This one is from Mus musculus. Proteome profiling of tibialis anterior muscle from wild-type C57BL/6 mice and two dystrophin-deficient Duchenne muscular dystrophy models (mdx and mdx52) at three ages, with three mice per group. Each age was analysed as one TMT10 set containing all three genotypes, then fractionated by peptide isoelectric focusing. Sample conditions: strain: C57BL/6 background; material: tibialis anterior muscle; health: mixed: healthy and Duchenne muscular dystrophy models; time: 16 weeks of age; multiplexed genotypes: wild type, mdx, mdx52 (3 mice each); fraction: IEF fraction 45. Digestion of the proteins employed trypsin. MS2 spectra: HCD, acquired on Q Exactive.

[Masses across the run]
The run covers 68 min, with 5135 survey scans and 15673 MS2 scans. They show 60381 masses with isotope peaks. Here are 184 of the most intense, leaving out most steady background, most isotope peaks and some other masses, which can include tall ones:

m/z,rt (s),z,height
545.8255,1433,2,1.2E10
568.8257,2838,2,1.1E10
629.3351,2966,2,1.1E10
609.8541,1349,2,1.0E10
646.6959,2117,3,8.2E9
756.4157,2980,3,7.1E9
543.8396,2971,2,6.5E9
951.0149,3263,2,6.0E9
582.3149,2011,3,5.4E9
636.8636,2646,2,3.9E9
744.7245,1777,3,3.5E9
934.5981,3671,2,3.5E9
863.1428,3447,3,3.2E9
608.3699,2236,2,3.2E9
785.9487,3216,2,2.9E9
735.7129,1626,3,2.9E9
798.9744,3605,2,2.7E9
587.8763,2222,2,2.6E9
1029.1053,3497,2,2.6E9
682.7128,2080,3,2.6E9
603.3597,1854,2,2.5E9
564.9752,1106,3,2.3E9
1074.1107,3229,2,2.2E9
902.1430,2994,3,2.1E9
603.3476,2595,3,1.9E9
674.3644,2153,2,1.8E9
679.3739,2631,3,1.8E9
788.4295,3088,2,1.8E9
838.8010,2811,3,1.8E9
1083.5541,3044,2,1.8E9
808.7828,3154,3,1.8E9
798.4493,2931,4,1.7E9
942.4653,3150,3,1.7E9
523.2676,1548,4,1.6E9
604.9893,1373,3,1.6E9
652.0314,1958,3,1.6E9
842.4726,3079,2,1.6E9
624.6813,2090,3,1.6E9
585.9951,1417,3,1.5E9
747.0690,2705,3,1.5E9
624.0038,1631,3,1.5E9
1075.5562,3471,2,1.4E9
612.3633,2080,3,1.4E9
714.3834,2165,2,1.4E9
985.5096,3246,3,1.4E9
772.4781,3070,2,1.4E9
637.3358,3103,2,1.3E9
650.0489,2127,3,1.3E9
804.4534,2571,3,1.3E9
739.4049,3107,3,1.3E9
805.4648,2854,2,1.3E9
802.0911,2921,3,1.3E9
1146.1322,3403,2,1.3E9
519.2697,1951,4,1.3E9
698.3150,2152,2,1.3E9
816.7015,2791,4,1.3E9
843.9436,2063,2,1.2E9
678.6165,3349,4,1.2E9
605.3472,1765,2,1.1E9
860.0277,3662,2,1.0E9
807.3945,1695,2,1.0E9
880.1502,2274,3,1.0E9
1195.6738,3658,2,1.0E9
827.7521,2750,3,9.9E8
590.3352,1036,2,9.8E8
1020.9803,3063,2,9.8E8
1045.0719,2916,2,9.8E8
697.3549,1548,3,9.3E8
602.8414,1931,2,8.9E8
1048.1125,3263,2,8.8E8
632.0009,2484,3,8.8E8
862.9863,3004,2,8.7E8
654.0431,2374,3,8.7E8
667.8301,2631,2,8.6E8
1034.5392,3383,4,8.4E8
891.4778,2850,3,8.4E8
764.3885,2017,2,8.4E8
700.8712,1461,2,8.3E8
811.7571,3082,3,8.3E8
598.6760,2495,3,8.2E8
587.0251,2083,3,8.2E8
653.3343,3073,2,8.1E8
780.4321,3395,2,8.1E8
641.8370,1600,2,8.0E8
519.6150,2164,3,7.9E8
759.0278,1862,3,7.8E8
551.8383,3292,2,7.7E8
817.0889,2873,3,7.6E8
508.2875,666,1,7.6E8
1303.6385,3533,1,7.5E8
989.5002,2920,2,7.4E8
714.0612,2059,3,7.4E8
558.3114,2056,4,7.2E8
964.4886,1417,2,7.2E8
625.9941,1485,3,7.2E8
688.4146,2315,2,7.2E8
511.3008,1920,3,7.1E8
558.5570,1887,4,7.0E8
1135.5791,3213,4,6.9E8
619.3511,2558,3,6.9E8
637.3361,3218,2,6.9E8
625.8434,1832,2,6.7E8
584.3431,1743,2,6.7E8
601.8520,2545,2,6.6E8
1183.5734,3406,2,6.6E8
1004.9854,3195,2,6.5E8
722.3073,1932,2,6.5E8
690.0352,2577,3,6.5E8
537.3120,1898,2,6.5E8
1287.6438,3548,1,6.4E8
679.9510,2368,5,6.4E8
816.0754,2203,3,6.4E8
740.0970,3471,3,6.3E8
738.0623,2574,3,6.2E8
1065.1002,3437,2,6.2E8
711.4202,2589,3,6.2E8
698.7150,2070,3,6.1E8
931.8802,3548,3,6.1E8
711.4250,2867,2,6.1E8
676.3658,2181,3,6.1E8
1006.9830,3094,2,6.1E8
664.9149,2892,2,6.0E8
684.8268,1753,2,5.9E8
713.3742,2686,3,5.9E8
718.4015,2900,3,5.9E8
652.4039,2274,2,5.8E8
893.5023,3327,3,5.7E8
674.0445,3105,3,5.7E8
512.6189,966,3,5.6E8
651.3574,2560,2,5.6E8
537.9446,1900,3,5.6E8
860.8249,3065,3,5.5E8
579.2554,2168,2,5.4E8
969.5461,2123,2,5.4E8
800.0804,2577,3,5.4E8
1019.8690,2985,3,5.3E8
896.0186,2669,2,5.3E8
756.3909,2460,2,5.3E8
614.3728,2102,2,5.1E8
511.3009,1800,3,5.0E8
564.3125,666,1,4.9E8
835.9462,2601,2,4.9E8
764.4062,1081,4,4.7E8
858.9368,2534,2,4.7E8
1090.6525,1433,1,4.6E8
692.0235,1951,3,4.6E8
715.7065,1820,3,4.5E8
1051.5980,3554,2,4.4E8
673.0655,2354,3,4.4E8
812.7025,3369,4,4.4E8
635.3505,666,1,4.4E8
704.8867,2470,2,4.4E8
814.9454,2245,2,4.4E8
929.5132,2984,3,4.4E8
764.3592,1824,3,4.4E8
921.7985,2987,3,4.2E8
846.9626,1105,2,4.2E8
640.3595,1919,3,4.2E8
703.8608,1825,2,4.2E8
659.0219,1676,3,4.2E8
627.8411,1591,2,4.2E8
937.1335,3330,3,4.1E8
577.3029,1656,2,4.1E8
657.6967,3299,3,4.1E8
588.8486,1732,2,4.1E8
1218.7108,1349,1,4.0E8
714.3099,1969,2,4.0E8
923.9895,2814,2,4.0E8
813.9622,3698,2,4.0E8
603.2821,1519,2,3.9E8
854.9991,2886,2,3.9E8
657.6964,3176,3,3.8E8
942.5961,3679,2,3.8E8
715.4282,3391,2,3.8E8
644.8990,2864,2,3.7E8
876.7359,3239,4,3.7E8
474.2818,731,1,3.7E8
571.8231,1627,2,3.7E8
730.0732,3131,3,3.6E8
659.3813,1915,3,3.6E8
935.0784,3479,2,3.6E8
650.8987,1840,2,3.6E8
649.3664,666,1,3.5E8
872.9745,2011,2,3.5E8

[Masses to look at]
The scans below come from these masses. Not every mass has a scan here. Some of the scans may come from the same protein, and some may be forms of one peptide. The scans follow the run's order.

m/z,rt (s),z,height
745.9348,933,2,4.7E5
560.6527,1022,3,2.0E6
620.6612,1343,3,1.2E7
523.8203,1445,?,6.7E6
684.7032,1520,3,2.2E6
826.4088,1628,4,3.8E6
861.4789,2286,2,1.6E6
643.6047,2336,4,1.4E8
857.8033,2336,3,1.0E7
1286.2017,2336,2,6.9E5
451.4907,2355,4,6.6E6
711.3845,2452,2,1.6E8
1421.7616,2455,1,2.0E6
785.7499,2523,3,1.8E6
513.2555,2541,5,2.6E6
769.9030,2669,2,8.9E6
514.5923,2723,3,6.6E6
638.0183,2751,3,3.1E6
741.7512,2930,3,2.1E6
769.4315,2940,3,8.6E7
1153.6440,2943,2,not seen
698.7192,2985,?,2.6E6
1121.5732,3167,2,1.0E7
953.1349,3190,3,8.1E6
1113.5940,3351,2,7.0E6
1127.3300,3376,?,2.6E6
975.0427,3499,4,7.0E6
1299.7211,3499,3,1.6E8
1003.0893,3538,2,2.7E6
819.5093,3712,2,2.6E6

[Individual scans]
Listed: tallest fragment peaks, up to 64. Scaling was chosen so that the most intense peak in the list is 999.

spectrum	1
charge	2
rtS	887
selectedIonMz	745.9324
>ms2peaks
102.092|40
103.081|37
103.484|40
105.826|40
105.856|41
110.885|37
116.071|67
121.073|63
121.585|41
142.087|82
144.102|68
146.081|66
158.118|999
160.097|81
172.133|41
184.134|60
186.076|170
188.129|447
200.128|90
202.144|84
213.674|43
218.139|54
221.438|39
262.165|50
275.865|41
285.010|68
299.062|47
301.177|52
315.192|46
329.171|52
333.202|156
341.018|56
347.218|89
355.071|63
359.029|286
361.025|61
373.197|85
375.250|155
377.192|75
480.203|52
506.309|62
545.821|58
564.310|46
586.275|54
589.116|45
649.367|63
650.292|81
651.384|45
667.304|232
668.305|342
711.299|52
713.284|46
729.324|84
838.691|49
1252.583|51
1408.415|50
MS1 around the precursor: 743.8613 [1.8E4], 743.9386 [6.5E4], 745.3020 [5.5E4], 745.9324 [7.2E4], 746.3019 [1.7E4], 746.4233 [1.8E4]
Peak labels: nothing assigned
Rank 1: unassigned

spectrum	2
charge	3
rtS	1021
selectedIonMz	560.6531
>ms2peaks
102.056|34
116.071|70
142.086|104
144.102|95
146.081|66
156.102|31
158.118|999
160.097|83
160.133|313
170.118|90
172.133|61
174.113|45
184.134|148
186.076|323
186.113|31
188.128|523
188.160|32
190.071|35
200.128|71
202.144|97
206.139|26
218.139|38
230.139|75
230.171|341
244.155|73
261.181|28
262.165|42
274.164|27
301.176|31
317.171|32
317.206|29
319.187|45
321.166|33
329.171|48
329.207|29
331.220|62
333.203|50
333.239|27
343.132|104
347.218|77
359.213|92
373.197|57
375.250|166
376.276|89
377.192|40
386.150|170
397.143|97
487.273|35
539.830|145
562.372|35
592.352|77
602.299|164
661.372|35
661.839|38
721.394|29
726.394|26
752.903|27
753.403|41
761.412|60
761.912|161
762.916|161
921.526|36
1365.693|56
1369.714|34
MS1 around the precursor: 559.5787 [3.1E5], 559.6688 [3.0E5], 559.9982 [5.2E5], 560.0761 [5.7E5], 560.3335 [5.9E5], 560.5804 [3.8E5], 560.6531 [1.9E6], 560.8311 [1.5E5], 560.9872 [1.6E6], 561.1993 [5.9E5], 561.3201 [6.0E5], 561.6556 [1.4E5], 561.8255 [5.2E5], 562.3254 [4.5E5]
Peak labels: 376.28 is y(1) +K(+229.16) | 592.35 is y(3) +SE | 721.39 is y(4) +E | 539.83 is y(5)^2 +K(+229.16) | 661.37 is y(7)^2 +QD | 359.21 is b(1) +(+229.16)-E | 487.27 is b(2) +Q | 602.30 is b(3) +D | 244.16 is y(2)-H2O^2 | 331.22 is a(1) | 102.06 is E immonium | 230.17 is cleaved tag
Rank 1: (+229.16)-EQDK(+229.16)ESEK(+229.16) (confidence 0.90)

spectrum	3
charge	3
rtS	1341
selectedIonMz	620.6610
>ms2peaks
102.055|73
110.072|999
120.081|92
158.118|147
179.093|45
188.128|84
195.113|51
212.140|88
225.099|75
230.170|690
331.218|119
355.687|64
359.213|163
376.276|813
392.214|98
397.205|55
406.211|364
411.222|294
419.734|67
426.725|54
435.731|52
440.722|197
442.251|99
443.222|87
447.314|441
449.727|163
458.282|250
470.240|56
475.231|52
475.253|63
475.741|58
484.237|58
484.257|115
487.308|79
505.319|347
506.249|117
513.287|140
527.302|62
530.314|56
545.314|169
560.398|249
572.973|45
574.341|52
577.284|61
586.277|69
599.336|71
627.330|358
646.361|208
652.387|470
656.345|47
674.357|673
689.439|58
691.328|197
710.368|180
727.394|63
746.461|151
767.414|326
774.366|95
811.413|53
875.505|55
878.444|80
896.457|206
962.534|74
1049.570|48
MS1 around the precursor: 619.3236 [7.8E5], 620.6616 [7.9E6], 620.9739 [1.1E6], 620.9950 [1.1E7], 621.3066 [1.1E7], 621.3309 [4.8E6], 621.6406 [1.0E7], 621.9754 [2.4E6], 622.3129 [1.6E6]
Peak labels: 376.28 is y(1) +K(+229.16) | 447.31 is y(2) +A | 560.40 is y(3) +L | 689.44 is y(4) +E | 746.46 is y(5) +G | 875.51 is y(6) +E | 962.53 is y(7) +S | 1049.57 is y(8) +S | 458.28 is b(1) +(+229.16)-K(+100.02) | 545.31 is b(2) +S | 674.36 is b(3) +E | 811.41 is b(4) +H | 406.21 is b(4)^2 | 449.73 is b(5)^2 +S | 586.28 is b(8)^2 +SEG | 527.30 is b(2)-H2O | 656.35 is b(3)-H2O | 397.21 is b(4)-H2O^2 | 440.72 is b(5)-H2O^2 | 484.24 is b(6)-H2O^2 | 646.36 is a(3) | 225.10 is HS internal | 102.06 is E immonium | 110.07 is H immonium | 230.17 is cleaved tag
Rank 1: (+229.16)-K(+100.02)SEHSSEGELAK(+229.16) (confidence 0.90)

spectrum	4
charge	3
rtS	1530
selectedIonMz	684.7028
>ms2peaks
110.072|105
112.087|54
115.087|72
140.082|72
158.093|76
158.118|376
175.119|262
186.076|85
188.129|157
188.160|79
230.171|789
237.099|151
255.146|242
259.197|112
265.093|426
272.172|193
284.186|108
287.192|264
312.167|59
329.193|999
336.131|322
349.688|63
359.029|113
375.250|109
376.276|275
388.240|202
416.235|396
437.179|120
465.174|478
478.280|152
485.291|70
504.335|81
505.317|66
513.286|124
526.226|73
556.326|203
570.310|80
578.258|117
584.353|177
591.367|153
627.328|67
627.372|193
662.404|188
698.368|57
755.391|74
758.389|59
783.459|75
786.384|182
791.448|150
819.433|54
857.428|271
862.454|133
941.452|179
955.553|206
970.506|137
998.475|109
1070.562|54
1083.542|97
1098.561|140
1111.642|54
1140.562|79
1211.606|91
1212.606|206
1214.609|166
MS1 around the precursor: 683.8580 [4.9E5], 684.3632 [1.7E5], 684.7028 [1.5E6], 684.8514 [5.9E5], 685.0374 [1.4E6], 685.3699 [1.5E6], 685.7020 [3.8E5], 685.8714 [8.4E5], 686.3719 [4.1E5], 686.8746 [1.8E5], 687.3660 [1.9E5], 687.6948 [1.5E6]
Peak labels: 175.12 is y(1) +R | 272.17 is y(2) +P | 329.19 is y(3) +G | 955.55 is y(7) | 478.28 is y(7)^2 | 1111.64 is y(9) +GV | 556.33 is y(9)^2 | 287.19 is b(1) +(+229.16)-G | 416.24 is b(2) +E | 513.29 is b(3) +P | 570.31 is b(4) +G | 627.33 is b(5) +G | 698.37 is b(6) +A | 755.39 is b(7) +G | 941.45 is b(9) +AD | 998.48 is b(10) +G | 862.45 is b(15)^2 | 158.09 is y(1)-NH3 | 255.15 is y(2)-NH3 | 312.17 is y(3)-NH3 | 259.20 is a(1) | 388.24 is a(2) | 485.29 is a(3) | 112.09 is R-NH3 immonium | 230.17 is cleaved tag
Rank 1: (+229.16)-GEPGGAGADGVPGK(+229.16)DGPR (confidence 0.99)

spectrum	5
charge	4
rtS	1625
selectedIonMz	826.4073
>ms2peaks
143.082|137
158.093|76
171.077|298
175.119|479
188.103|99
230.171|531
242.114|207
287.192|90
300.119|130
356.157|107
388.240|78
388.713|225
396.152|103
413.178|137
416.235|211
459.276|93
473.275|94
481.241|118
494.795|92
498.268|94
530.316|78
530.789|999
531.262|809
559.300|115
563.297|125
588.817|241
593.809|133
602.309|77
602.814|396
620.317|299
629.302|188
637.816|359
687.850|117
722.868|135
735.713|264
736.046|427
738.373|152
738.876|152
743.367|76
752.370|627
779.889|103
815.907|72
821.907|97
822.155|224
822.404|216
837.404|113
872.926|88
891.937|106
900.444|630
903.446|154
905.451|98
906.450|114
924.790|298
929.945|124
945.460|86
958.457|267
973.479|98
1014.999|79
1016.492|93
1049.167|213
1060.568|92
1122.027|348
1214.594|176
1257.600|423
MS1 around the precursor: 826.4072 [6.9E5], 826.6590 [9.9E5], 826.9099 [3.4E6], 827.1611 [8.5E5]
Peak labels: 175.12 is y(1) +R | 563.30 is y(5) | 620.32 is y(6) +G | 388.71 is y(7)^2 +R | 637.82 is y(13)^2 | 722.87 is y(15)^2 +GL | 779.89 is y(16)^2 +N | 900.44 is y(19)^2 +P(+15.99)GA | 1122.03 is y(24)^2 | 924.79 is y(27)^3 +GK(+229.16)D | 287.19 is b(1) +(+229.16)-G | 416.24 is b(2) +E | 531.26 is b(3) +D | 473.28 is b(5)^2 +GK(+229.16) | 1060.57 is b(6) +D | 530.79 is b(6)^2 | 559.30 is b(7)^2 +G | 602.81 is b(8)^2 +S | 687.85 is b(10)^2 +P(+15.99)G | 752.37 is b(11)^2 +E | 837.40 is b(13)^2 +P(+15.99)G | 872.93 is b(14)^2 +A | 929.95 is b(15)^2 +N | 958.46 is b(16)^2 +G | 1015.00 is b(17)^2 +L | 158.09 is y(1)-NH3 | 602.31 is y(6)-H2O | 945.46 is y(9)-NH3 | 1016.49 is y(10)-NH3 | 1257.60 is y(13)-NH3 | 629.30 is y(13)-NH3^2 | 891.94 is y(19)-NH3^2 | 593.81 is b(8)-H2O^2 | 743.37 is b(11)-H2O^2 | 388.24 is a(2) | 821.91 is prec-H2O^4 | 822.16 is prec-NH3^4 | 143.08 is AA internal | 171.08 is P(+15.99)G internal | 242.11 is P(+15.99)GA internal | 300.12 is P(+15.99)GE internal | 356.16 is P(+15.99)GAN internal | 413.18 is P(+15.99)GANG internal | 530.32 is DGK(+229.16) internal | 230.17 is cleaved tag | 822.40 is prec-NH3^4 13C
Rank 1: (+229.16)-GEDGK(+229.16)DGSP(+15.99)GEP(+15.99)GANGLP(+15.99)GAAGERGPSGFR (confidence 0.70)

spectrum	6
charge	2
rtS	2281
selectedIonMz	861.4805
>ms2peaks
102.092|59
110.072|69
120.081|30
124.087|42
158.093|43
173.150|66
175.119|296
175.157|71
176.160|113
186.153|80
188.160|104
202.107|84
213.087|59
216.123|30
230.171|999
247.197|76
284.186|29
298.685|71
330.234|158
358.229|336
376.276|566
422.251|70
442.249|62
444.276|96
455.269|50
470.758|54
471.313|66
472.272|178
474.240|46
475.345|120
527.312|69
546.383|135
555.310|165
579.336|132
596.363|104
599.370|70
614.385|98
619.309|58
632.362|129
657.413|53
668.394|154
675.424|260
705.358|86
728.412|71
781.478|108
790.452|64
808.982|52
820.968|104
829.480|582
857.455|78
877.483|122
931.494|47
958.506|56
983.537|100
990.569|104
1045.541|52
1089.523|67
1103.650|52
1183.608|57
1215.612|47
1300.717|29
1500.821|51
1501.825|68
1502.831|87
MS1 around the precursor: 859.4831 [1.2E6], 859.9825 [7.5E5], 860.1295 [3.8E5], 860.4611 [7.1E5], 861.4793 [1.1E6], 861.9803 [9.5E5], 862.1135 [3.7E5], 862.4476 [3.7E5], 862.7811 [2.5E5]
Peak labels: 376.28 is y(1) +K(+229.16) | 475.35 is y(2) +V | 546.38 is y(3) +A | 675.42 is y(4) +E | 790.45 is y(5) +D | 877.48 is y(6) +S | 990.57 is y(7) +L | 1103.65 is y(8) +I | 358.23 is b(1) +(+229.16)-Q | 472.27 is b(2) +N | 619.31 is b(3) +M(+15.99) | 657.41 is y(4)-H2O | 555.31 is b(3)-CH4SO | 668.39 is b(4)-CH4SO | 781.48 is b(5)-CH4SO | 983.54 is b(7)-CH4SO | 330.23 is a(1) | 444.28 is a(2) | 829.48 is prec-CH4SO^2 | 230.17 is cleaved tag
Rank 1: (+229.16)-QNM(+15.99)ILSDEAVK(+229.16) (confidence 0.99)
Further peaks fit a co-eluting peptide: (+229.16)-QLQEETSPDGIM(+15.99)TEALPPARR (3+, m/z 862.11): 175.12 is y(1) | 471.31 is b(2) | 596.36 is y(5) | 599.37 is b(3) | 728.41 is b(4) | 857.46 is b(5) | 958.51 is b(6) | 1045.54 is b(7)

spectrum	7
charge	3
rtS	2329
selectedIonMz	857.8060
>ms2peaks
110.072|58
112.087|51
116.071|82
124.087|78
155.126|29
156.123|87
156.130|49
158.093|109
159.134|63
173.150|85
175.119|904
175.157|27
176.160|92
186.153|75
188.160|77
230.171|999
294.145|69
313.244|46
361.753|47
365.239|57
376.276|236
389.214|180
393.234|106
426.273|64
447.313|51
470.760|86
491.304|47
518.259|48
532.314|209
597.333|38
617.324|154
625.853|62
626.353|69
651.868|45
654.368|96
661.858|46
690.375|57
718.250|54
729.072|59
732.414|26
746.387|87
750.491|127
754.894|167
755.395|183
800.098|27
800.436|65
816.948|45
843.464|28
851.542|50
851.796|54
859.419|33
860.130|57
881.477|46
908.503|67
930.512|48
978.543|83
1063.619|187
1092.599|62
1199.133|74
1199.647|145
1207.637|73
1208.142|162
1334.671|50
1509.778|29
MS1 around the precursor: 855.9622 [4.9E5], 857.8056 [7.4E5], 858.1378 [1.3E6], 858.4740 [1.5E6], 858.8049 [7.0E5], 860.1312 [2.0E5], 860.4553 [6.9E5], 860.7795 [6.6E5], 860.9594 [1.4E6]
Peak labels: 175.12 is y(1) +R | 389.21 is y(3) +VD | 518.26 is y(4) +E | 617.32 is y(5) +V | 625.85 is y(8)^2 +FK(+229.16)E | 690.38 is y(9)^2 +E | 754.89 is y(10)^2 +E | 393.23 is b(1) +(+229.16)-Y | 750.49 is b(2) +K(+229.16) | 851.54 is b(3) +T | 426.27 is b(3)^2 | 1063.62 is b(5) +PD | 532.31 is b(5)^2 | 1199.13 is b(14)^2 | 158.09 is y(1)-NH3 | 746.39 is y(10)-NH3^2 | 365.24 is a(1) | 851.80 is prec-H2O^3 | 112.09 is R-NH3 immonium | 230.17 is cleaved tag | 626.35 is y(8)^2 13C | 755.40 is y(10)^2 13C
Rank 1: (+229.16)-YK(+229.16)TPDEEFK(+229.16)EVEVDR (confidence 0.99)

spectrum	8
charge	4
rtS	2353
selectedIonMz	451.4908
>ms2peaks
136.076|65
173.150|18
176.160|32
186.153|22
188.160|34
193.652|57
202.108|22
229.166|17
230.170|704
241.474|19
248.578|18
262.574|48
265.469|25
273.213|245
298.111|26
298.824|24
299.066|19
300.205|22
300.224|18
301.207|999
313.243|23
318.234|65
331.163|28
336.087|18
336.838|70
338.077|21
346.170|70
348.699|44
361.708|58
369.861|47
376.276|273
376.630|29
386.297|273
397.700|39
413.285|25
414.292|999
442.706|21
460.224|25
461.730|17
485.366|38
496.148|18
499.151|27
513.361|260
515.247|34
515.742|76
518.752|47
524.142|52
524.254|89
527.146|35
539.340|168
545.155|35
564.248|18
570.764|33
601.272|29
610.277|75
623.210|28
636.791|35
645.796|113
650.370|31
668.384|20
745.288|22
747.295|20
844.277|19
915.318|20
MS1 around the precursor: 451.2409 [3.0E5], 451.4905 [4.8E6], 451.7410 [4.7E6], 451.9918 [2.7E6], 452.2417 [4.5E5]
Peak labels: nothing assigned
Rank 1: not identified

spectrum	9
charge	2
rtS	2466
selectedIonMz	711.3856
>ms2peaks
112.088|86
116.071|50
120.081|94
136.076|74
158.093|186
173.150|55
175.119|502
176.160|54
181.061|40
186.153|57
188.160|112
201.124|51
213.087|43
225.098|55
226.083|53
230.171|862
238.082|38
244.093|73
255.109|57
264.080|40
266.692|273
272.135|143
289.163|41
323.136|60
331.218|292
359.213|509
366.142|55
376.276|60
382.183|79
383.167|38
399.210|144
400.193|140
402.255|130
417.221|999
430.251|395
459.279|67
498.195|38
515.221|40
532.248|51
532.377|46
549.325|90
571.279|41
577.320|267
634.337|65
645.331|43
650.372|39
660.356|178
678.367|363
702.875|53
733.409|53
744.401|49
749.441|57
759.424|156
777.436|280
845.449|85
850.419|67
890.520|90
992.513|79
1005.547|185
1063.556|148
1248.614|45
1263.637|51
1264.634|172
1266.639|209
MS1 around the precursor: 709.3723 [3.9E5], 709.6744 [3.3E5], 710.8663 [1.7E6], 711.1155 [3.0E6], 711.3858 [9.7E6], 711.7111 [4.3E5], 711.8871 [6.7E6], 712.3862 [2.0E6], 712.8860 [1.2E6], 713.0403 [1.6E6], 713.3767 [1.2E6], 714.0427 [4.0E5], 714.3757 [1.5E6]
Peak labels: 175.12 is y(1) +R | 289.16 is y(2) +N | 417.22 is y(3) +Q | 532.25 is y(4) +D | 645.33 is y(5) +I | 744.40 is y(6) +V | 845.45 is y(7) +T | 992.51 is y(8) +F | 1063.56 is y(9) +A | 359.21 is b(1) +(+229.16)-E | 430.25 is b(2) +A | 577.32 is b(3) +F | 678.37 is b(4) +T | 777.44 is b(5) +V | 890.52 is b(6) +I | 1005.55 is b(7) +D | 158.09 is y(1)-NH3 | 272.14 is y(2)-NH3 | 399.21 is y(3)-H2O | 400.19 is y(3)-NH3 | 515.22 is y(4)-NH3 | 660.36 is b(4)-H2O | 759.42 is b(5)-H2O | 331.22 is a(1) | 402.26 is a(2) | 549.33 is a(3) | 650.37 is a(4) | 749.44 is a(5) | 702.88 is prec-NH3^2 | 201.12 is TV internal | 244.09 is DQ internal | 112.09 is R-NH3 immonium | 120.08 is F immonium | 230.17 is cleaved tag
Rank 1: (+229.16)-EAFTVIDQNR (confidence 0.99)

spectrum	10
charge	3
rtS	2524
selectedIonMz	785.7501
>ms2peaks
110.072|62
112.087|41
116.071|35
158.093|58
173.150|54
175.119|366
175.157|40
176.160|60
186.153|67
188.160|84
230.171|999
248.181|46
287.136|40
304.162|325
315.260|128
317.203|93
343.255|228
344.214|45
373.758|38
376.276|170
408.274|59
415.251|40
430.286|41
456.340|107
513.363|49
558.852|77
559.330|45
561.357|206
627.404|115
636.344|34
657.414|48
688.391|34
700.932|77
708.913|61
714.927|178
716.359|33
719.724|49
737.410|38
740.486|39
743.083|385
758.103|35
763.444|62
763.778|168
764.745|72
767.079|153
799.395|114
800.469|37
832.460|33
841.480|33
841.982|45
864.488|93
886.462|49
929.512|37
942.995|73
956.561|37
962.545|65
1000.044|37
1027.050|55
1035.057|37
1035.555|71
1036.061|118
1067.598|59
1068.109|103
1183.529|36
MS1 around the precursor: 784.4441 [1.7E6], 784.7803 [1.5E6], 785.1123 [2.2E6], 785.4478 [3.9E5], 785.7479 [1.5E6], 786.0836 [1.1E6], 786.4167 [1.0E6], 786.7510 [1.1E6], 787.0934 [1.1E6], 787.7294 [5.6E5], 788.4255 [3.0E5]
Peak labels: 175.12 is y(1) +R | 304.16 is y(2) +E | 343.26 is b(1) +(+229.16)-L | 456.34 is b(2) +I | 513.36 is b(3) +G | 627.40 is b(4) +N | 740.49 is b(5) +L | 956.56 is b(7) +SE | 657.41 is b(8)^2 +K(+229.16) | 714.93 is b(9)^2 +D | 158.09 is y(1)-NH3 | 287.14 is y(2)-NH3 | 716.36 is y(6)-CH4SO | 315.26 is a(1) | 112.09 is R-NH3 immonium | 230.17 is cleaved tag
Rank 1: (+229.16)-LIGNLSEK(+229.16)DM(+15.99)SM(+15.99)LEER (confidence 0.99)

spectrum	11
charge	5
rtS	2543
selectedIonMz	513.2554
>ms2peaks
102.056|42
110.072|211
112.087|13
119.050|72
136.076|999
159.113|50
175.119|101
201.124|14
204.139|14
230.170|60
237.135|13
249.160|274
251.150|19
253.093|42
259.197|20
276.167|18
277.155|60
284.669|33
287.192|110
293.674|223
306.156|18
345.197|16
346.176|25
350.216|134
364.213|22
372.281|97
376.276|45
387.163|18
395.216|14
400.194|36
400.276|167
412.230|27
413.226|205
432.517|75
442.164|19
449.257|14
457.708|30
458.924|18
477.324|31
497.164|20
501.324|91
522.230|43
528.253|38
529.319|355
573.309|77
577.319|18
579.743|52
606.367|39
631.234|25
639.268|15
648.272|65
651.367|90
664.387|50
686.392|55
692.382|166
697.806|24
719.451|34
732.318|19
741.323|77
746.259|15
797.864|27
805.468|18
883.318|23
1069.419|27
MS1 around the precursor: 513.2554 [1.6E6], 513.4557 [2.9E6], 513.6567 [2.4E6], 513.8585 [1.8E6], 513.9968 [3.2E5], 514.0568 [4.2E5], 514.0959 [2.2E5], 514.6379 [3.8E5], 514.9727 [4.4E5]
Peak labels: 175.12 is y(1) +R | 276.17 is y(2) +T | 413.23 is y(3) +H | 528.25 is y(4) +D | 400.19 is y(6)^2 +RD | 457.71 is y(7)^2 +D | 522.23 is y(8)^2 +E | 579.74 is y(9)^2 +D | 648.27 is y(10)^2 +H | 432.52 is y(10)^3 | 697.81 is y(11)^2 +V | 741.32 is y(12)^2 +S | 797.86 is y(13)^2 +L | 287.19 is b(1) +(+229.16)-G | 400.28 is b(2) +L | 529.32 is b(3) +E | 692.38 is b(4) +Y | 805.47 is b(5) +L | 395.22 is y(3)-H2O | 639.27 is y(10)-H2O^2 | 732.32 is y(12)-H2O^2 | 259.20 is a(1) | 372.28 is a(2) | 501.32 is a(3) | 664.39 is a(4) | 201.12 is LS internal | 237.14 is VH internal | 249.16 is YL-CO internal | 253.09 is HD internal | 277.16 is YL internal | 387.16 is DRD internal | 497.16 is HDED internal | 102.06 is E immonium | 110.07 is H immonium | 112.09 is R-NH3 immonium | 136.08 is Y immonium | 230.17 is cleaved tag
Rank 1: (+229.16)-GLEYLYLSVHDEDRDDHTR (confidence 0.99)

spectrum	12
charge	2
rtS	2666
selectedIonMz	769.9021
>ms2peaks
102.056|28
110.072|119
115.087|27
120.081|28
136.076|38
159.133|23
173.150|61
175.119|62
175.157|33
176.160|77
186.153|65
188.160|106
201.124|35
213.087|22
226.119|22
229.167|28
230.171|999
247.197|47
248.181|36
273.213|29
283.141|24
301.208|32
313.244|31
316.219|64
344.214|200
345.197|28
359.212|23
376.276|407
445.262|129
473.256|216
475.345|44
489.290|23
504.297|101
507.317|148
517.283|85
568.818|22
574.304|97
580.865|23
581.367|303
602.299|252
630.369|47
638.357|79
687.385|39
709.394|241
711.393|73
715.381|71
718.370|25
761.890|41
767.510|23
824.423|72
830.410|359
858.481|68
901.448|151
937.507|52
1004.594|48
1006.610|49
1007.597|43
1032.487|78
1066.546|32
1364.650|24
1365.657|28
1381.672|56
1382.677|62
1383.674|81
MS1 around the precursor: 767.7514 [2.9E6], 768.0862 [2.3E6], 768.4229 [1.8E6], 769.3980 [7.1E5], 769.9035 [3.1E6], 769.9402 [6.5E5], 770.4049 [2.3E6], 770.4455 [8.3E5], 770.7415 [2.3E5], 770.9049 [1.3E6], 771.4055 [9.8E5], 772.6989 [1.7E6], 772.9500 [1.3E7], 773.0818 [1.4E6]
Peak labels: 376.28 is y(1) +K(+229.16) | 507.32 is y(2) +M | 638.36 is y(3) +M | 709.39 is y(4) +A | 824.42 is y(5) +D | 937.51 is y(6) +L | 1066.55 is y(7) +E | 344.21 is b(1) +(+229.16)-N | 473.26 is b(2) +E | 602.30 is b(3) +E | 715.38 is b(4) +L | 830.41 is b(5) +D | 901.45 is b(6) +A | 1032.49 is b(7) +M | 316.22 is a(1) | 445.26 is a(2) | 574.30 is a(3) | 687.39 is a(4) | 102.06 is E immonium | 230.17 is cleaved tag
Rank 1: (+229.16)-NEELDAMMK(+229.16) (confidence 0.99)

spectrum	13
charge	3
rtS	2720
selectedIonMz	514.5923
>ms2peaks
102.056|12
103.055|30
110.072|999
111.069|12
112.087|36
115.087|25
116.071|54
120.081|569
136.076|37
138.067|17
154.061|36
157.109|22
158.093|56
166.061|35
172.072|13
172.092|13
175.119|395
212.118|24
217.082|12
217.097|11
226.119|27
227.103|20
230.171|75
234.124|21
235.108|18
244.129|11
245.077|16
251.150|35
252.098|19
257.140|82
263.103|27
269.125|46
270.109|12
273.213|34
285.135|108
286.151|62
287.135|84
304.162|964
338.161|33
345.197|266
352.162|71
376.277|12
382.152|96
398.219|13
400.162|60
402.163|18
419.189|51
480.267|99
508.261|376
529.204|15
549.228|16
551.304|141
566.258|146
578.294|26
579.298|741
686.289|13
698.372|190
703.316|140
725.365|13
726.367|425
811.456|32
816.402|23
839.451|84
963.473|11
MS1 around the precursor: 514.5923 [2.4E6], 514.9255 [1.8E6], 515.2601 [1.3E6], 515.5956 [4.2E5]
Peak labels: 175.12 is y(1) +R | 304.16 is y(2) +E | 419.19 is y(3) +D | 566.26 is y(4) +F | 703.32 is y(5) +H | 352.16 is y(5)^2 | 816.40 is y(6) +I | 963.47 is y(7) +F | 345.20 is b(1) +(+229.16)-D | 508.26 is b(2) +Y | 579.30 is b(3) +A | 726.37 is b(4) +F | 839.45 is b(5) +I | 157.11 is y(1)-H2O | 158.09 is y(1)-NH3 | 286.15 is y(2)-H2O | 287.14 is y(2)-NH3 | 402.16 is y(3)-NH3 | 549.23 is y(4)-NH3 | 686.29 is y(5)-NH3 | 480.27 is a(2) | 551.30 is a(3) | 698.37 is a(4) | 811.46 is a(5) | 217.08 is DE-CO internal | 235.11 is YA internal | 245.08 is DE internal | 251.15 is IH internal | 257.14 is HF-CO internal | 263.10 is FD internal | 285.14 is HF internal | 398.22 is FIH internal | 400.16 is HFD internal | 529.20 is HFDE internal | 102.06 is E immonium | 110.07 is H immonium | 112.09 is R-NH3 immonium | 120.08 is F immonium | 136.08 is Y immonium | 230.17 is cleaved tag
Rank 1: (+229.16)-DYAFIHFDER (confidence 0.99)

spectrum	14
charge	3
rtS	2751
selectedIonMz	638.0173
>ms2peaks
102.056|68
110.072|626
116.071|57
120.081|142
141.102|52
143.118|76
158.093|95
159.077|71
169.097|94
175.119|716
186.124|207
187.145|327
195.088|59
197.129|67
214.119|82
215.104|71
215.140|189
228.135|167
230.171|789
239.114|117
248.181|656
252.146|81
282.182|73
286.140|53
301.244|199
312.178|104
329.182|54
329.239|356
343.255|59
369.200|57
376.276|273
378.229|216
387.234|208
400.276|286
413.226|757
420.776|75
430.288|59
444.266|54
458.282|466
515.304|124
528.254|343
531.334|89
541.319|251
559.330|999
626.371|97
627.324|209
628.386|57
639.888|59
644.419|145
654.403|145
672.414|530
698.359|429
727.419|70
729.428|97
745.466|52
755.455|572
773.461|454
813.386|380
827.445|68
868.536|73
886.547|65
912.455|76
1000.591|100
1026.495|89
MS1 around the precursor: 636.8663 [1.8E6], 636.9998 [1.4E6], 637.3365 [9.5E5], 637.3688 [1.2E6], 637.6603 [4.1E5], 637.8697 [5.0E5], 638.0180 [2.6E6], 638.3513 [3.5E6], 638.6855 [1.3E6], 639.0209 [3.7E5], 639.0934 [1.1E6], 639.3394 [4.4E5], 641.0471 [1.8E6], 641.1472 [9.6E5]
Peak labels: 175.12 is y(1) +R | 312.18 is y(2) +H | 413.23 is y(3) +T | 528.25 is y(4) +D | 627.32 is y(5) +V | 698.36 is y(6) +A | 813.39 is y(7) +D | 912.46 is y(8) +V | 1026.50 is y(9) +N | 329.24 is b(1) +(+229.16)-V | 458.28 is b(2) +E | 559.33 is b(3) +T | 672.41 is b(4) +I | 773.46 is b(5) +T | 886.55 is b(6) +L | 1000.59 is b(7) +N | 158.09 is y(1)-NH3 | 541.32 is b(3)-H2O | 654.40 is b(4)-H2O | 755.46 is b(5)-H2O | 868.54 is b(6)-H2O | 301.24 is a(1) | 430.29 is a(2) | 531.33 is a(3) | 644.42 is a(4) | 745.47 is a(5) | 186.12 is NV-CO internal | 187.15 is TI-CO internal | 197.13 is TI-H2O internal | 214.12 is NV internal | 215.10 is VD internal | 215.14 is TI internal | 228.14 is LN internal | 239.11 is TH internal | 286.14 is VDA internal | 329.18 is TLN internal | 102.06 is E immonium | 110.07 is H immonium | 230.17 is cleaved tag
Rank 1: (+229.16)-VETITLNVDAVDTHR (confidence 0.99)

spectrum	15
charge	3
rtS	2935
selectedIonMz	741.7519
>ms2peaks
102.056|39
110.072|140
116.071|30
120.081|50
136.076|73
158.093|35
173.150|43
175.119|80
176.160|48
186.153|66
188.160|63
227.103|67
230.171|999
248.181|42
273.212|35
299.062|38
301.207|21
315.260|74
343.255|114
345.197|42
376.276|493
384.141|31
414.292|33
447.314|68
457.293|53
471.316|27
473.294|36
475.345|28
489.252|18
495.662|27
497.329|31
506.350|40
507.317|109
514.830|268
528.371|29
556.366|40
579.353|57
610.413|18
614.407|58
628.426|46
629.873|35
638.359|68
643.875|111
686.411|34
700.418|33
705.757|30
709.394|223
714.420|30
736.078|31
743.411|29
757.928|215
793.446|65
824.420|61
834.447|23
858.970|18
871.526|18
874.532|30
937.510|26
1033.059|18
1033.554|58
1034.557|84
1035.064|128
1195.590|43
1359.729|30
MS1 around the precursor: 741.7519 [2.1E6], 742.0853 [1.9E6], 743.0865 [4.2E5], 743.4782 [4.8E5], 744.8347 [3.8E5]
Compared with scan 12, the neutral mass is about 684.44 Da heavier. Shared peaks include that scan's y(1), y(2), y(3), y(4), y(5) and y(6).
Peak labels: 376.28 is y(1) +K(+229.16) | 507.32 is y(2) +M | 638.36 is y(3) +M | 709.39 is y(4) +A | 824.42 is y(5) +D | 937.51 is y(6) +L | 1195.59 is y(8) +EE | 834.45 is y(10)^2 +K(+229.16)N(+0.98) | 343.26 is b(1) +(+229.16)-L | 457.29 is b(2) +N | 556.37 is b(3) +V | 514.83 is b(5)^2 +K(+229.16)N(+0.98) | 579.35 is b(6)^2 +E | 643.88 is b(7)^2 +E | 700.42 is b(8)^2 +L | 757.93 is b(9)^2 +D | 793.45 is b(10)^2 +A | 858.97 is b(11)^2 +M | 315.26 is a(1) | 528.37 is a(3) | 736.08 is prec-NH3^3 | 473.29 is K(+229.16)N(+0.98) internal | 102.06 is E immonium | 230.17 is cleaved tag
Rank 1: (+229.16)-LNVK(+229.16)N(+0.98)EELDAMMK(+229.16) (confidence 0.99)

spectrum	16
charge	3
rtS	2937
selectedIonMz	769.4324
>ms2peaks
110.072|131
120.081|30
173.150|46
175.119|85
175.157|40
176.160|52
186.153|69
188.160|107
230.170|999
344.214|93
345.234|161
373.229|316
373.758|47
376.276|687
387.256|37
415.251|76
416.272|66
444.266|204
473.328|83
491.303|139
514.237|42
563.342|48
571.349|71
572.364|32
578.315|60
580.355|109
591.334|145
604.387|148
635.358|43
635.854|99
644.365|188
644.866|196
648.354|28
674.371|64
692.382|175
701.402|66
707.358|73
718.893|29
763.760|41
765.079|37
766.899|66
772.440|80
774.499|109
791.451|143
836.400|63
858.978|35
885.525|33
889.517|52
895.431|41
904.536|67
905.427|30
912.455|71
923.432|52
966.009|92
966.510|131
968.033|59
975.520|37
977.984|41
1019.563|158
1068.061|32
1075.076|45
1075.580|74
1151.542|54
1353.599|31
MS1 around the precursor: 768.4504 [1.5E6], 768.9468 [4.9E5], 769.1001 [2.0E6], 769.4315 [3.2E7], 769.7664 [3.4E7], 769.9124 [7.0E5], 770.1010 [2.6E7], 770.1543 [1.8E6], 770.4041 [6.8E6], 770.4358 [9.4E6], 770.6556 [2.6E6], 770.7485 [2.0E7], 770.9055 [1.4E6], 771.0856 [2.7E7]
Peak labels: 376.28 is y(1) +K(+229.16) | 491.30 is y(2) +D | 604.39 is y(3) +I | 774.50 is y(5) +GI | 889.52 is y(6) +D | 644.37 is y(9)^2 +QNR | 373.23 is b(1) +(+229.16)-E(+14.02) | 444.27 is b(2) +A | 591.33 is b(3) +F | 692.38 is b(4) +T | 791.45 is b(5) +V | 904.54 is b(6) +I | 1019.56 is b(7) +D | 766.90 is b(11)^2 | 966.01 is b(15)^2 | 635.36 is y(9)-H2O^2 | 635.85 is y(9)-NH3^2 | 674.37 is b(4)-H2O | 345.23 is a(1) | 416.27 is a(2) | 563.34 is a(3) | 763.76 is prec-NH3^3 | 514.24 is DQNR internal | 120.08 is F immonium | 230.17 is cleaved tag | 644.87 is y(9)^2 13C | 966.51 is b(15)^2 13C
Rank 1: (+229.16)-E(+14.02)AFTVIDQNRDGIIDK(+229.16) (confidence 0.90)

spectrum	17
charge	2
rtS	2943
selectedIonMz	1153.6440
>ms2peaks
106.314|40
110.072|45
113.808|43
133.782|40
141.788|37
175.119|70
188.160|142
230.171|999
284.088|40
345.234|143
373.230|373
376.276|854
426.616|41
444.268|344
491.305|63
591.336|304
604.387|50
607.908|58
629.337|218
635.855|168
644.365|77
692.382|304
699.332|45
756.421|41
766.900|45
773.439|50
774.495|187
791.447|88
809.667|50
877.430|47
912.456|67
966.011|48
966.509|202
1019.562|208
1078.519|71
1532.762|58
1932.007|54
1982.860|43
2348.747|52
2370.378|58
The same neutral mass as scan 16, in a different charge state and at about the same time. Recurring here: that scan's b(7), b(11)^2, b(15)^2, y(1), y(2), y(3), y(5) and y(9)^2.
Peak labels: 376.28 is y(1) +K(+229.16) | 491.31 is y(2) +D | 604.39 is y(3) +I | 774.50 is y(5) +GI | 644.37 is y(9)^2 | 373.23 is b(1) +(+229.16)-E(+14.02) | 444.27 is b(2) +A | 591.34 is b(3) +F | 692.38 is b(4) +T | 791.45 is b(5) +V | 1019.56 is b(7) +ID | 766.90 is b(11)^2 | 966.01 is b(15)^2 | 635.86 is y(9)-NH3^2 | 773.44 is b(5)-H2O | 345.23 is a(1) | 230.17 is cleaved tag
Rank 1: (+229.16)-E(+14.02)AFTVIDQNRDGIIDK(+229.16) (confidence 0.90)

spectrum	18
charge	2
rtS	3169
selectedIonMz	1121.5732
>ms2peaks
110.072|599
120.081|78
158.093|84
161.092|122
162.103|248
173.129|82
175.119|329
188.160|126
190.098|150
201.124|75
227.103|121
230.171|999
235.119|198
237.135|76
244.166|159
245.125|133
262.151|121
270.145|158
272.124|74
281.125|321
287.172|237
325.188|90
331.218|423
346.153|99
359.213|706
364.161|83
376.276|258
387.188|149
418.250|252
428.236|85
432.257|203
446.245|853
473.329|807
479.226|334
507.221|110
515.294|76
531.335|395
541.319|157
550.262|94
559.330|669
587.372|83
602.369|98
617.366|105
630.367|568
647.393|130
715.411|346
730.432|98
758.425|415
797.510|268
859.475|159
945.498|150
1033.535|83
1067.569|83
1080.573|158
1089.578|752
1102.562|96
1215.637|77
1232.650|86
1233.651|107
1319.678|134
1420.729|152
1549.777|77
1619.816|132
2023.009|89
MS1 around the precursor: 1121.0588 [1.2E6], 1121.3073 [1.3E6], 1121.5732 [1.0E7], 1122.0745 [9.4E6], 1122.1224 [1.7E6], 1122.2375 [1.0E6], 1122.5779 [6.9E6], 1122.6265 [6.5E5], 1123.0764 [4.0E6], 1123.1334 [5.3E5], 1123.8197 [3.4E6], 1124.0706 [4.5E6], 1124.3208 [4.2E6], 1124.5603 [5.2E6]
Peak labels: 175.12 is y(1) +R | 262.15 is y(2) +S | 432.26 is y(4) +GI | 359.21 is b(1) +(+229.16)-E | 446.25 is b(2) +S | 559.33 is b(3) +L | 630.37 is b(4) +A | 758.43 is b(5) +Q | 859.48 is b(6) +T | 1033.54 is b(8) +SS | 1233.65 is b(10) +SI | 158.09 is y(1)-NH3 | 245.13 is y(2)-NH3 | 515.29 is y(5)-CH4SO | 715.41 is y(7)-CH4SO | 945.50 is y(9)-CH4SO | 1232.65 is y(12)-CH4SO | 1319.68 is y(13)-CH4SO | 1420.73 is y(14)-CH4SO | 1619.82 is y(16)-CH4SO | 428.24 is b(2)-H2O | 541.32 is b(3)-H2O | 1102.56 is b(9)-H2O | 1215.64 is b(10)-H2O | 331.22 is a(1) | 418.25 is a(2) | 531.34 is a(3) | 602.37 is a(4) | 730.43 is a(5) | 1089.58 is prec-CH4SO^2 | 173.13 is SL-CO internal | 201.12 is SL internal | 230.17 is cleaved tag
Rank 1: (+229.16)-ESLAQTSSSITESLM(+15.99)GISR (confidence 0.99)

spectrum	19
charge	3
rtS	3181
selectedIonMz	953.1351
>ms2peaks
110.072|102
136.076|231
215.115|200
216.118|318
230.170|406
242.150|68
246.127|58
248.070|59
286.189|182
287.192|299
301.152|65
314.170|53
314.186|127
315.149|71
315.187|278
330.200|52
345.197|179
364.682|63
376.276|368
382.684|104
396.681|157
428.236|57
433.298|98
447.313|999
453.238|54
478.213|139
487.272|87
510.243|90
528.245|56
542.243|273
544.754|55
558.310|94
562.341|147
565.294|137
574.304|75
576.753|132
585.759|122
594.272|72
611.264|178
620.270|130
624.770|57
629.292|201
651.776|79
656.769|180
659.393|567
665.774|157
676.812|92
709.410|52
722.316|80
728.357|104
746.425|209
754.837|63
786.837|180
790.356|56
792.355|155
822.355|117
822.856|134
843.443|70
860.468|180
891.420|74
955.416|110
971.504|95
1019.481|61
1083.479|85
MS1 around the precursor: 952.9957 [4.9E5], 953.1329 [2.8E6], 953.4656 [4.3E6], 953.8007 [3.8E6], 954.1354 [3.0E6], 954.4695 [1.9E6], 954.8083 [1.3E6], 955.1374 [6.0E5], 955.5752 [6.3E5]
Peak labels: 376.28 is y(1) +K(+229.16) | 447.31 is y(2) +A | 562.34 is y(3) +D | 659.39 is y(4) +P | 330.20 is y(4)^2 | 746.43 is y(5) +S | 860.47 is y(6) +N | 345.20 is b(1) +(+229.16)-D | 629.29 is b(3) +M(+15.99)H | 315.15 is b(3)^2 | 792.36 is b(4) +Y | 396.68 is b(4)^2 | 955.42 is b(5) +Y | 478.21 is b(5)^2 | 1083.48 is b(6) +Q | 542.24 is b(6)^2 | 585.76 is b(7)^2 +S | 665.77 is b(8)^2 +C(+57.02) | 722.32 is b(9)^2 +L | 786.84 is b(10)^2 +E | 822.36 is b(11)^2 +A | 843.44 is y(6)-NH3 | 971.50 is y(7)-NH3 | 428.24 is b(2)-CH4SO | 565.29 is b(3)-CH4SO | 728.36 is b(4)-CH4SO | 891.42 is b(5)-CH4SO | 1019.48 is b(6)-CH4SO | 576.75 is b(7)-H2O^2 | 656.77 is b(8)-H2O^2 | 242.15 is LQ internal | 248.07 is SC(+57.02) internal | 314.17 is LEA internal | 110.07 is H immonium | 136.08 is Y immonium | 230.17 is cleaved tag | 822.86 is b(11)^2 13C
Rank 1: (+229.16)-DM(+15.99)HYYQSC(+57.02)LEAILQNSPDAK(+229.16) (confidence 0.99)

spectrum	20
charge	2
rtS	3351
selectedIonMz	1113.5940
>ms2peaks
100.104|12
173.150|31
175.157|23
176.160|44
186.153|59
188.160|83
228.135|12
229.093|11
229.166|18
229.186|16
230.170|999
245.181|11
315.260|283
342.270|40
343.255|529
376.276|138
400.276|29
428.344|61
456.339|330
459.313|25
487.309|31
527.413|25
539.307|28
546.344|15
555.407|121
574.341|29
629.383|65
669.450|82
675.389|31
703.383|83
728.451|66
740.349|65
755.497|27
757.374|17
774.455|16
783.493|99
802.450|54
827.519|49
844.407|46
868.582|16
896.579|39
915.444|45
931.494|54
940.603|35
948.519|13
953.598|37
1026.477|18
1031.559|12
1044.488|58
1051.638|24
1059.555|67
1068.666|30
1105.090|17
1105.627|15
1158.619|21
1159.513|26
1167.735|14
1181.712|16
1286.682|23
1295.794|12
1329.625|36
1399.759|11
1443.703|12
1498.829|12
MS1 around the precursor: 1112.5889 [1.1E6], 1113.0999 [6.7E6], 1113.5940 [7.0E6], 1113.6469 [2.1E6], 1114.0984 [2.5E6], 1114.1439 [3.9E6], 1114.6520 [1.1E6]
Peak labels: nothing assigned
Rank 1: no reliable match

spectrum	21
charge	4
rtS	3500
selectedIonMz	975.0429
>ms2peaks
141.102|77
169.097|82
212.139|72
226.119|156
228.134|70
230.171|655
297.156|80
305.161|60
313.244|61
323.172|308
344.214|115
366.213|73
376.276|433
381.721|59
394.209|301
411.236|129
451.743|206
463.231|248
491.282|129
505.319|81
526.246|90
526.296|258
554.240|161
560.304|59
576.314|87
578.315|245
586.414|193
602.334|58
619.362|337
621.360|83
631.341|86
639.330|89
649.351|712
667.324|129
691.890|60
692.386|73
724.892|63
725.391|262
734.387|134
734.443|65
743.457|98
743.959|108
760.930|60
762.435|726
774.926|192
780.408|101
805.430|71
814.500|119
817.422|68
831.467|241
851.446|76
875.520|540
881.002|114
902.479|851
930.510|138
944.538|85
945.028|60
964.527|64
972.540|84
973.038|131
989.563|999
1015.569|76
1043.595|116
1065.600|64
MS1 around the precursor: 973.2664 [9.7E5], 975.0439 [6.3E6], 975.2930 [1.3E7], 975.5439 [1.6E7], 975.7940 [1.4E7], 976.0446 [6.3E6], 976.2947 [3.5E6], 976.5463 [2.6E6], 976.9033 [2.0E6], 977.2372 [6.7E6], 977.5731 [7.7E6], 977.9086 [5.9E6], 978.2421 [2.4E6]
Peak labels: 376.28 is y(1) +K(+229.16) | 505.32 is y(2) +E | 619.36 is y(3) +N | 734.39 is y(4) +D | 805.43 is y(5) +A | 902.48 is y(6) +P | 451.74 is y(6)^2 | 1015.57 is y(7) +I | 743.46 is y(9)^2 +K(+229.16)L | 973.04 is y(14)^2 | 344.21 is b(1) +(+229.16)-N | 491.28 is b(2) +F | 578.32 is b(3) +S | 649.35 is b(4) +A | 762.44 is b(5) +I | 875.52 is b(6) +I | 989.56 is b(7) +N | 602.33 is y(3)-NH3 | 394.21 is y(5)-H2O^2 | 964.53 is y(14)-NH3^2 | 560.30 is b(3)-H2O | 631.34 is b(4)-H2O | 972.54 is b(7)-NH3 | 621.36 is a(4) | 734.44 is a(5) | 141.10 is PA-CO internal | 169.10 is PA internal | 226.12 is PQ internal | 228.13 is IN internal | 297.16 is PQA internal | 323.17 is PPQ internal | 554.24 is PPQAC(+57.02) internal | 667.32 is PPQAC(+57.02)I internal | 230.17 is cleaved tag | 743.96 is y(9)^2 13C
Rank 1: (+229.16)-NFSAIINPPQAC(+57.02)ILAIGASEDK(+229.16)LIPADNEK(+229.16) (confidence 0.99)

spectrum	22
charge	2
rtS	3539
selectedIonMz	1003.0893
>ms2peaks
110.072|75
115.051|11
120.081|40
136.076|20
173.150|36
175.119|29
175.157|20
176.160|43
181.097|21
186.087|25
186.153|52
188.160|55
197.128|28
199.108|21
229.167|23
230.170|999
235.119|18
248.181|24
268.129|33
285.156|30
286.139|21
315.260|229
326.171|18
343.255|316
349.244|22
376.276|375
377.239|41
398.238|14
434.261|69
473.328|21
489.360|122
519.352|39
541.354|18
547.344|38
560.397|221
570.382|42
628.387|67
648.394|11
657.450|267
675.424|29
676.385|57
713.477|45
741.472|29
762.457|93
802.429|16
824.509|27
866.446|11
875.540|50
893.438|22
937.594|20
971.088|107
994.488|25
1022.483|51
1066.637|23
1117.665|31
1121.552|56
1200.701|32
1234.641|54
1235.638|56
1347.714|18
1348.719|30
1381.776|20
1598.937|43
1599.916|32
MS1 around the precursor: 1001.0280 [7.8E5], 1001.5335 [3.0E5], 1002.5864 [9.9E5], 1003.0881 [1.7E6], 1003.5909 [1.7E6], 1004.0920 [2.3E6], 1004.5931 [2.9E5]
Peak labels: 376.28 is y(1) +K(+229.16) | 489.36 is y(2) +L | 560.40 is y(3) +A | 675.42 is y(4) +D | 762.46 is y(5) +S | 875.54 is y(6) +I | 1117.67 is y(8) +LE | 343.26 is b(1) +(+229.16)-L | 541.35 is b(3) +PT | 628.39 is b(4) +S | 741.47 is b(5) +I | 1200.70 is y(9)-CH4SO | 824.51 is b(6)-CH4SO | 937.59 is b(7)-CH4SO | 1066.64 is b(8)-CH4SO | 1381.78 is b(11)-CH4SO | 315.26 is a(1) | 713.48 is a(5) | 971.09 is prec-CH4SO^2 | 268.13 is PTS-H2O internal | 286.14 is PTS internal | 230.17 is cleaved tag
Rank 1: (+229.16)-LPTSIM(+15.99)LEISDALK(+229.16) (confidence 0.99)
Further peaks fit a co-eluting peptide: (+229.16)-FGLEGC(+57.02)EVLIPALK(+229.16) (2+, m/z 1002.58): 434.26 is b(2) | 547.34 is b(3) | 657.45 is y(4) | 676.39 is b(4) | 893.44 is b(6) | 1022.48 is b(7) | 1121.55 is b(8) | 1234.64 is b(9) | 1347.71 is b(10)

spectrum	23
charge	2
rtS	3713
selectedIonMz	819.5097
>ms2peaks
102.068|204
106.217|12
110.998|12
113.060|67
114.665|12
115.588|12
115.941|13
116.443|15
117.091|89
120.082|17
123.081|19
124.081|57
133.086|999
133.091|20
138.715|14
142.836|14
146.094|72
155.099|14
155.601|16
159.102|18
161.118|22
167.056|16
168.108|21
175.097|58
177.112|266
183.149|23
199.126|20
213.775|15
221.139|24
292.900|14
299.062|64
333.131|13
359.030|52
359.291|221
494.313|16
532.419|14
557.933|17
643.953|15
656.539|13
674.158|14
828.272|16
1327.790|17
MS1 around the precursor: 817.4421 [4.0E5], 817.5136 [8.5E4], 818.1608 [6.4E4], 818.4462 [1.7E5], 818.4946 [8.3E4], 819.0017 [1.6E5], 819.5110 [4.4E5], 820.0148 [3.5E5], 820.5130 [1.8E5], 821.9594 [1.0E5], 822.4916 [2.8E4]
Peak labels: nothing assigned
Rank 1: unknown

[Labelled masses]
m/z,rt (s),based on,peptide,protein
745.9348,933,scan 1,unlabelled,-
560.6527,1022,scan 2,(+229.16)-EQDK(+229.16)ESEK(+229.16),Bnip1
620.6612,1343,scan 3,(+229.16)-K(+100.02)SEHSSEGELAK(+229.16),Bsg
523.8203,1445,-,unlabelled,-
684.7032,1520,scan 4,(+229.16)-GEPGGAGADGVPGK(+229.16)DGPR,Col3a1
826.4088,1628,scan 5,(+229.16)-GEDGK(+229.16)DGSP(+15.99)GEP(+15.99)GANGLP(+15.99)GAAGERGPSGFR (uncertain),"Col3a1, if the peptide is right"
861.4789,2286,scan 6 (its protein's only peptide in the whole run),(+229.16)-QNM(+15.99)ILSDEAVK(+229.16),Mia3 (rests on one peptide)
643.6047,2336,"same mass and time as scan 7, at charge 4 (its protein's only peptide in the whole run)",(+229.16)-YK(+229.16)TPDEEFK(+229.16)EVEVDR,Col12a1 (rests on one peptide)
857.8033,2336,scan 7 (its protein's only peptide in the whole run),(+229.16)-YK(+229.16)TPDEEFK(+229.16)EVEVDR,Col12a1 (rests on one peptide)
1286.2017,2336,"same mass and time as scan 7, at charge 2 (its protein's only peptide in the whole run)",(+229.16)-YK(+229.16)TPDEEFK(+229.16)EVEVDR,Col12a1 (rests on one peptide)
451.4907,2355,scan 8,unlabelled,-
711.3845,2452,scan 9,(+229.16)-EAFTVIDQNR,Myl11
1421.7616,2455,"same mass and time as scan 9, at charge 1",(+229.16)-EAFTVIDQNR,Myl11
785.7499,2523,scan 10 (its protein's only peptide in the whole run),(+229.16)-LIGNLSEK(+229.16)DM(+15.99)SM(+15.99)LEER,Ckap5 (rests on one peptide)
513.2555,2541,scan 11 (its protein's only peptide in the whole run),(+229.16)-GLEYLYLSVHDEDRDDHTR,Dync1li2 (rests on one peptide)
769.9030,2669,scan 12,(+229.16)-NEELDAMMK(+229.16),Myl11
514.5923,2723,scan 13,(+229.16)-DYAFIHFDER,Syncrip
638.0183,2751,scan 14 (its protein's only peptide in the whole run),(+229.16)-VETITLNVDAVDTHR,Pfkfb2 (rests on one peptide)
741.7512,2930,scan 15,(+229.16)-LNVK(+229.16)N(+0.98)EELDAMMK(+229.16),Myl11
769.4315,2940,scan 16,(+229.16)-E(+14.02)AFTVIDQNRDGIIDK(+229.16),Myl11
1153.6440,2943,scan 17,(+229.16)-E(+14.02)AFTVIDQNRDGIIDK(+229.16),Myl11
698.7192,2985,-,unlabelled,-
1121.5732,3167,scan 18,(+229.16)-ESLAQTSSSITESLM(+15.99)GISR,Bnip1
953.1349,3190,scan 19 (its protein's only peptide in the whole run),(+229.16)-DM(+15.99)HYYQSC(+57.02)LEAILQNSPDAK(+229.16),Rraga (rests on one peptide)
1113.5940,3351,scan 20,unlabelled,-
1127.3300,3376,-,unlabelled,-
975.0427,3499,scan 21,(+229.16)-NFSAIINPPQAC(+57.02)ILAIGASEDK(+229.16)LIPADNEK(+229.16),Dlat
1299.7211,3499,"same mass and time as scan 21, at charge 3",(+229.16)-NFSAIINPPQAC(+57.02)ILAIGASEDK(+229.16)LIPADNEK(+229.16),Dlat
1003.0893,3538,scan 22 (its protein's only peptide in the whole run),(+229.16)-LPTSIM(+15.99)LEISDALK(+229.16),Abi3bp (rests on one peptide)
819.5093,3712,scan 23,unlabelled,-

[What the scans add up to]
- Scans 2 and 18: 2 peptides of Vesicle transport protein SEC20 (Bnip1, Q6QD59). These scans cover residues 67-74 and 129-147 of its 228 residues.
- Scans 9, 12, 15, 16 and 17: 4 peptides of Myosin regulatory light chain 11 (Myl11, P97457). These scans cover residues 32-47 and 60-72 of its 169 residues.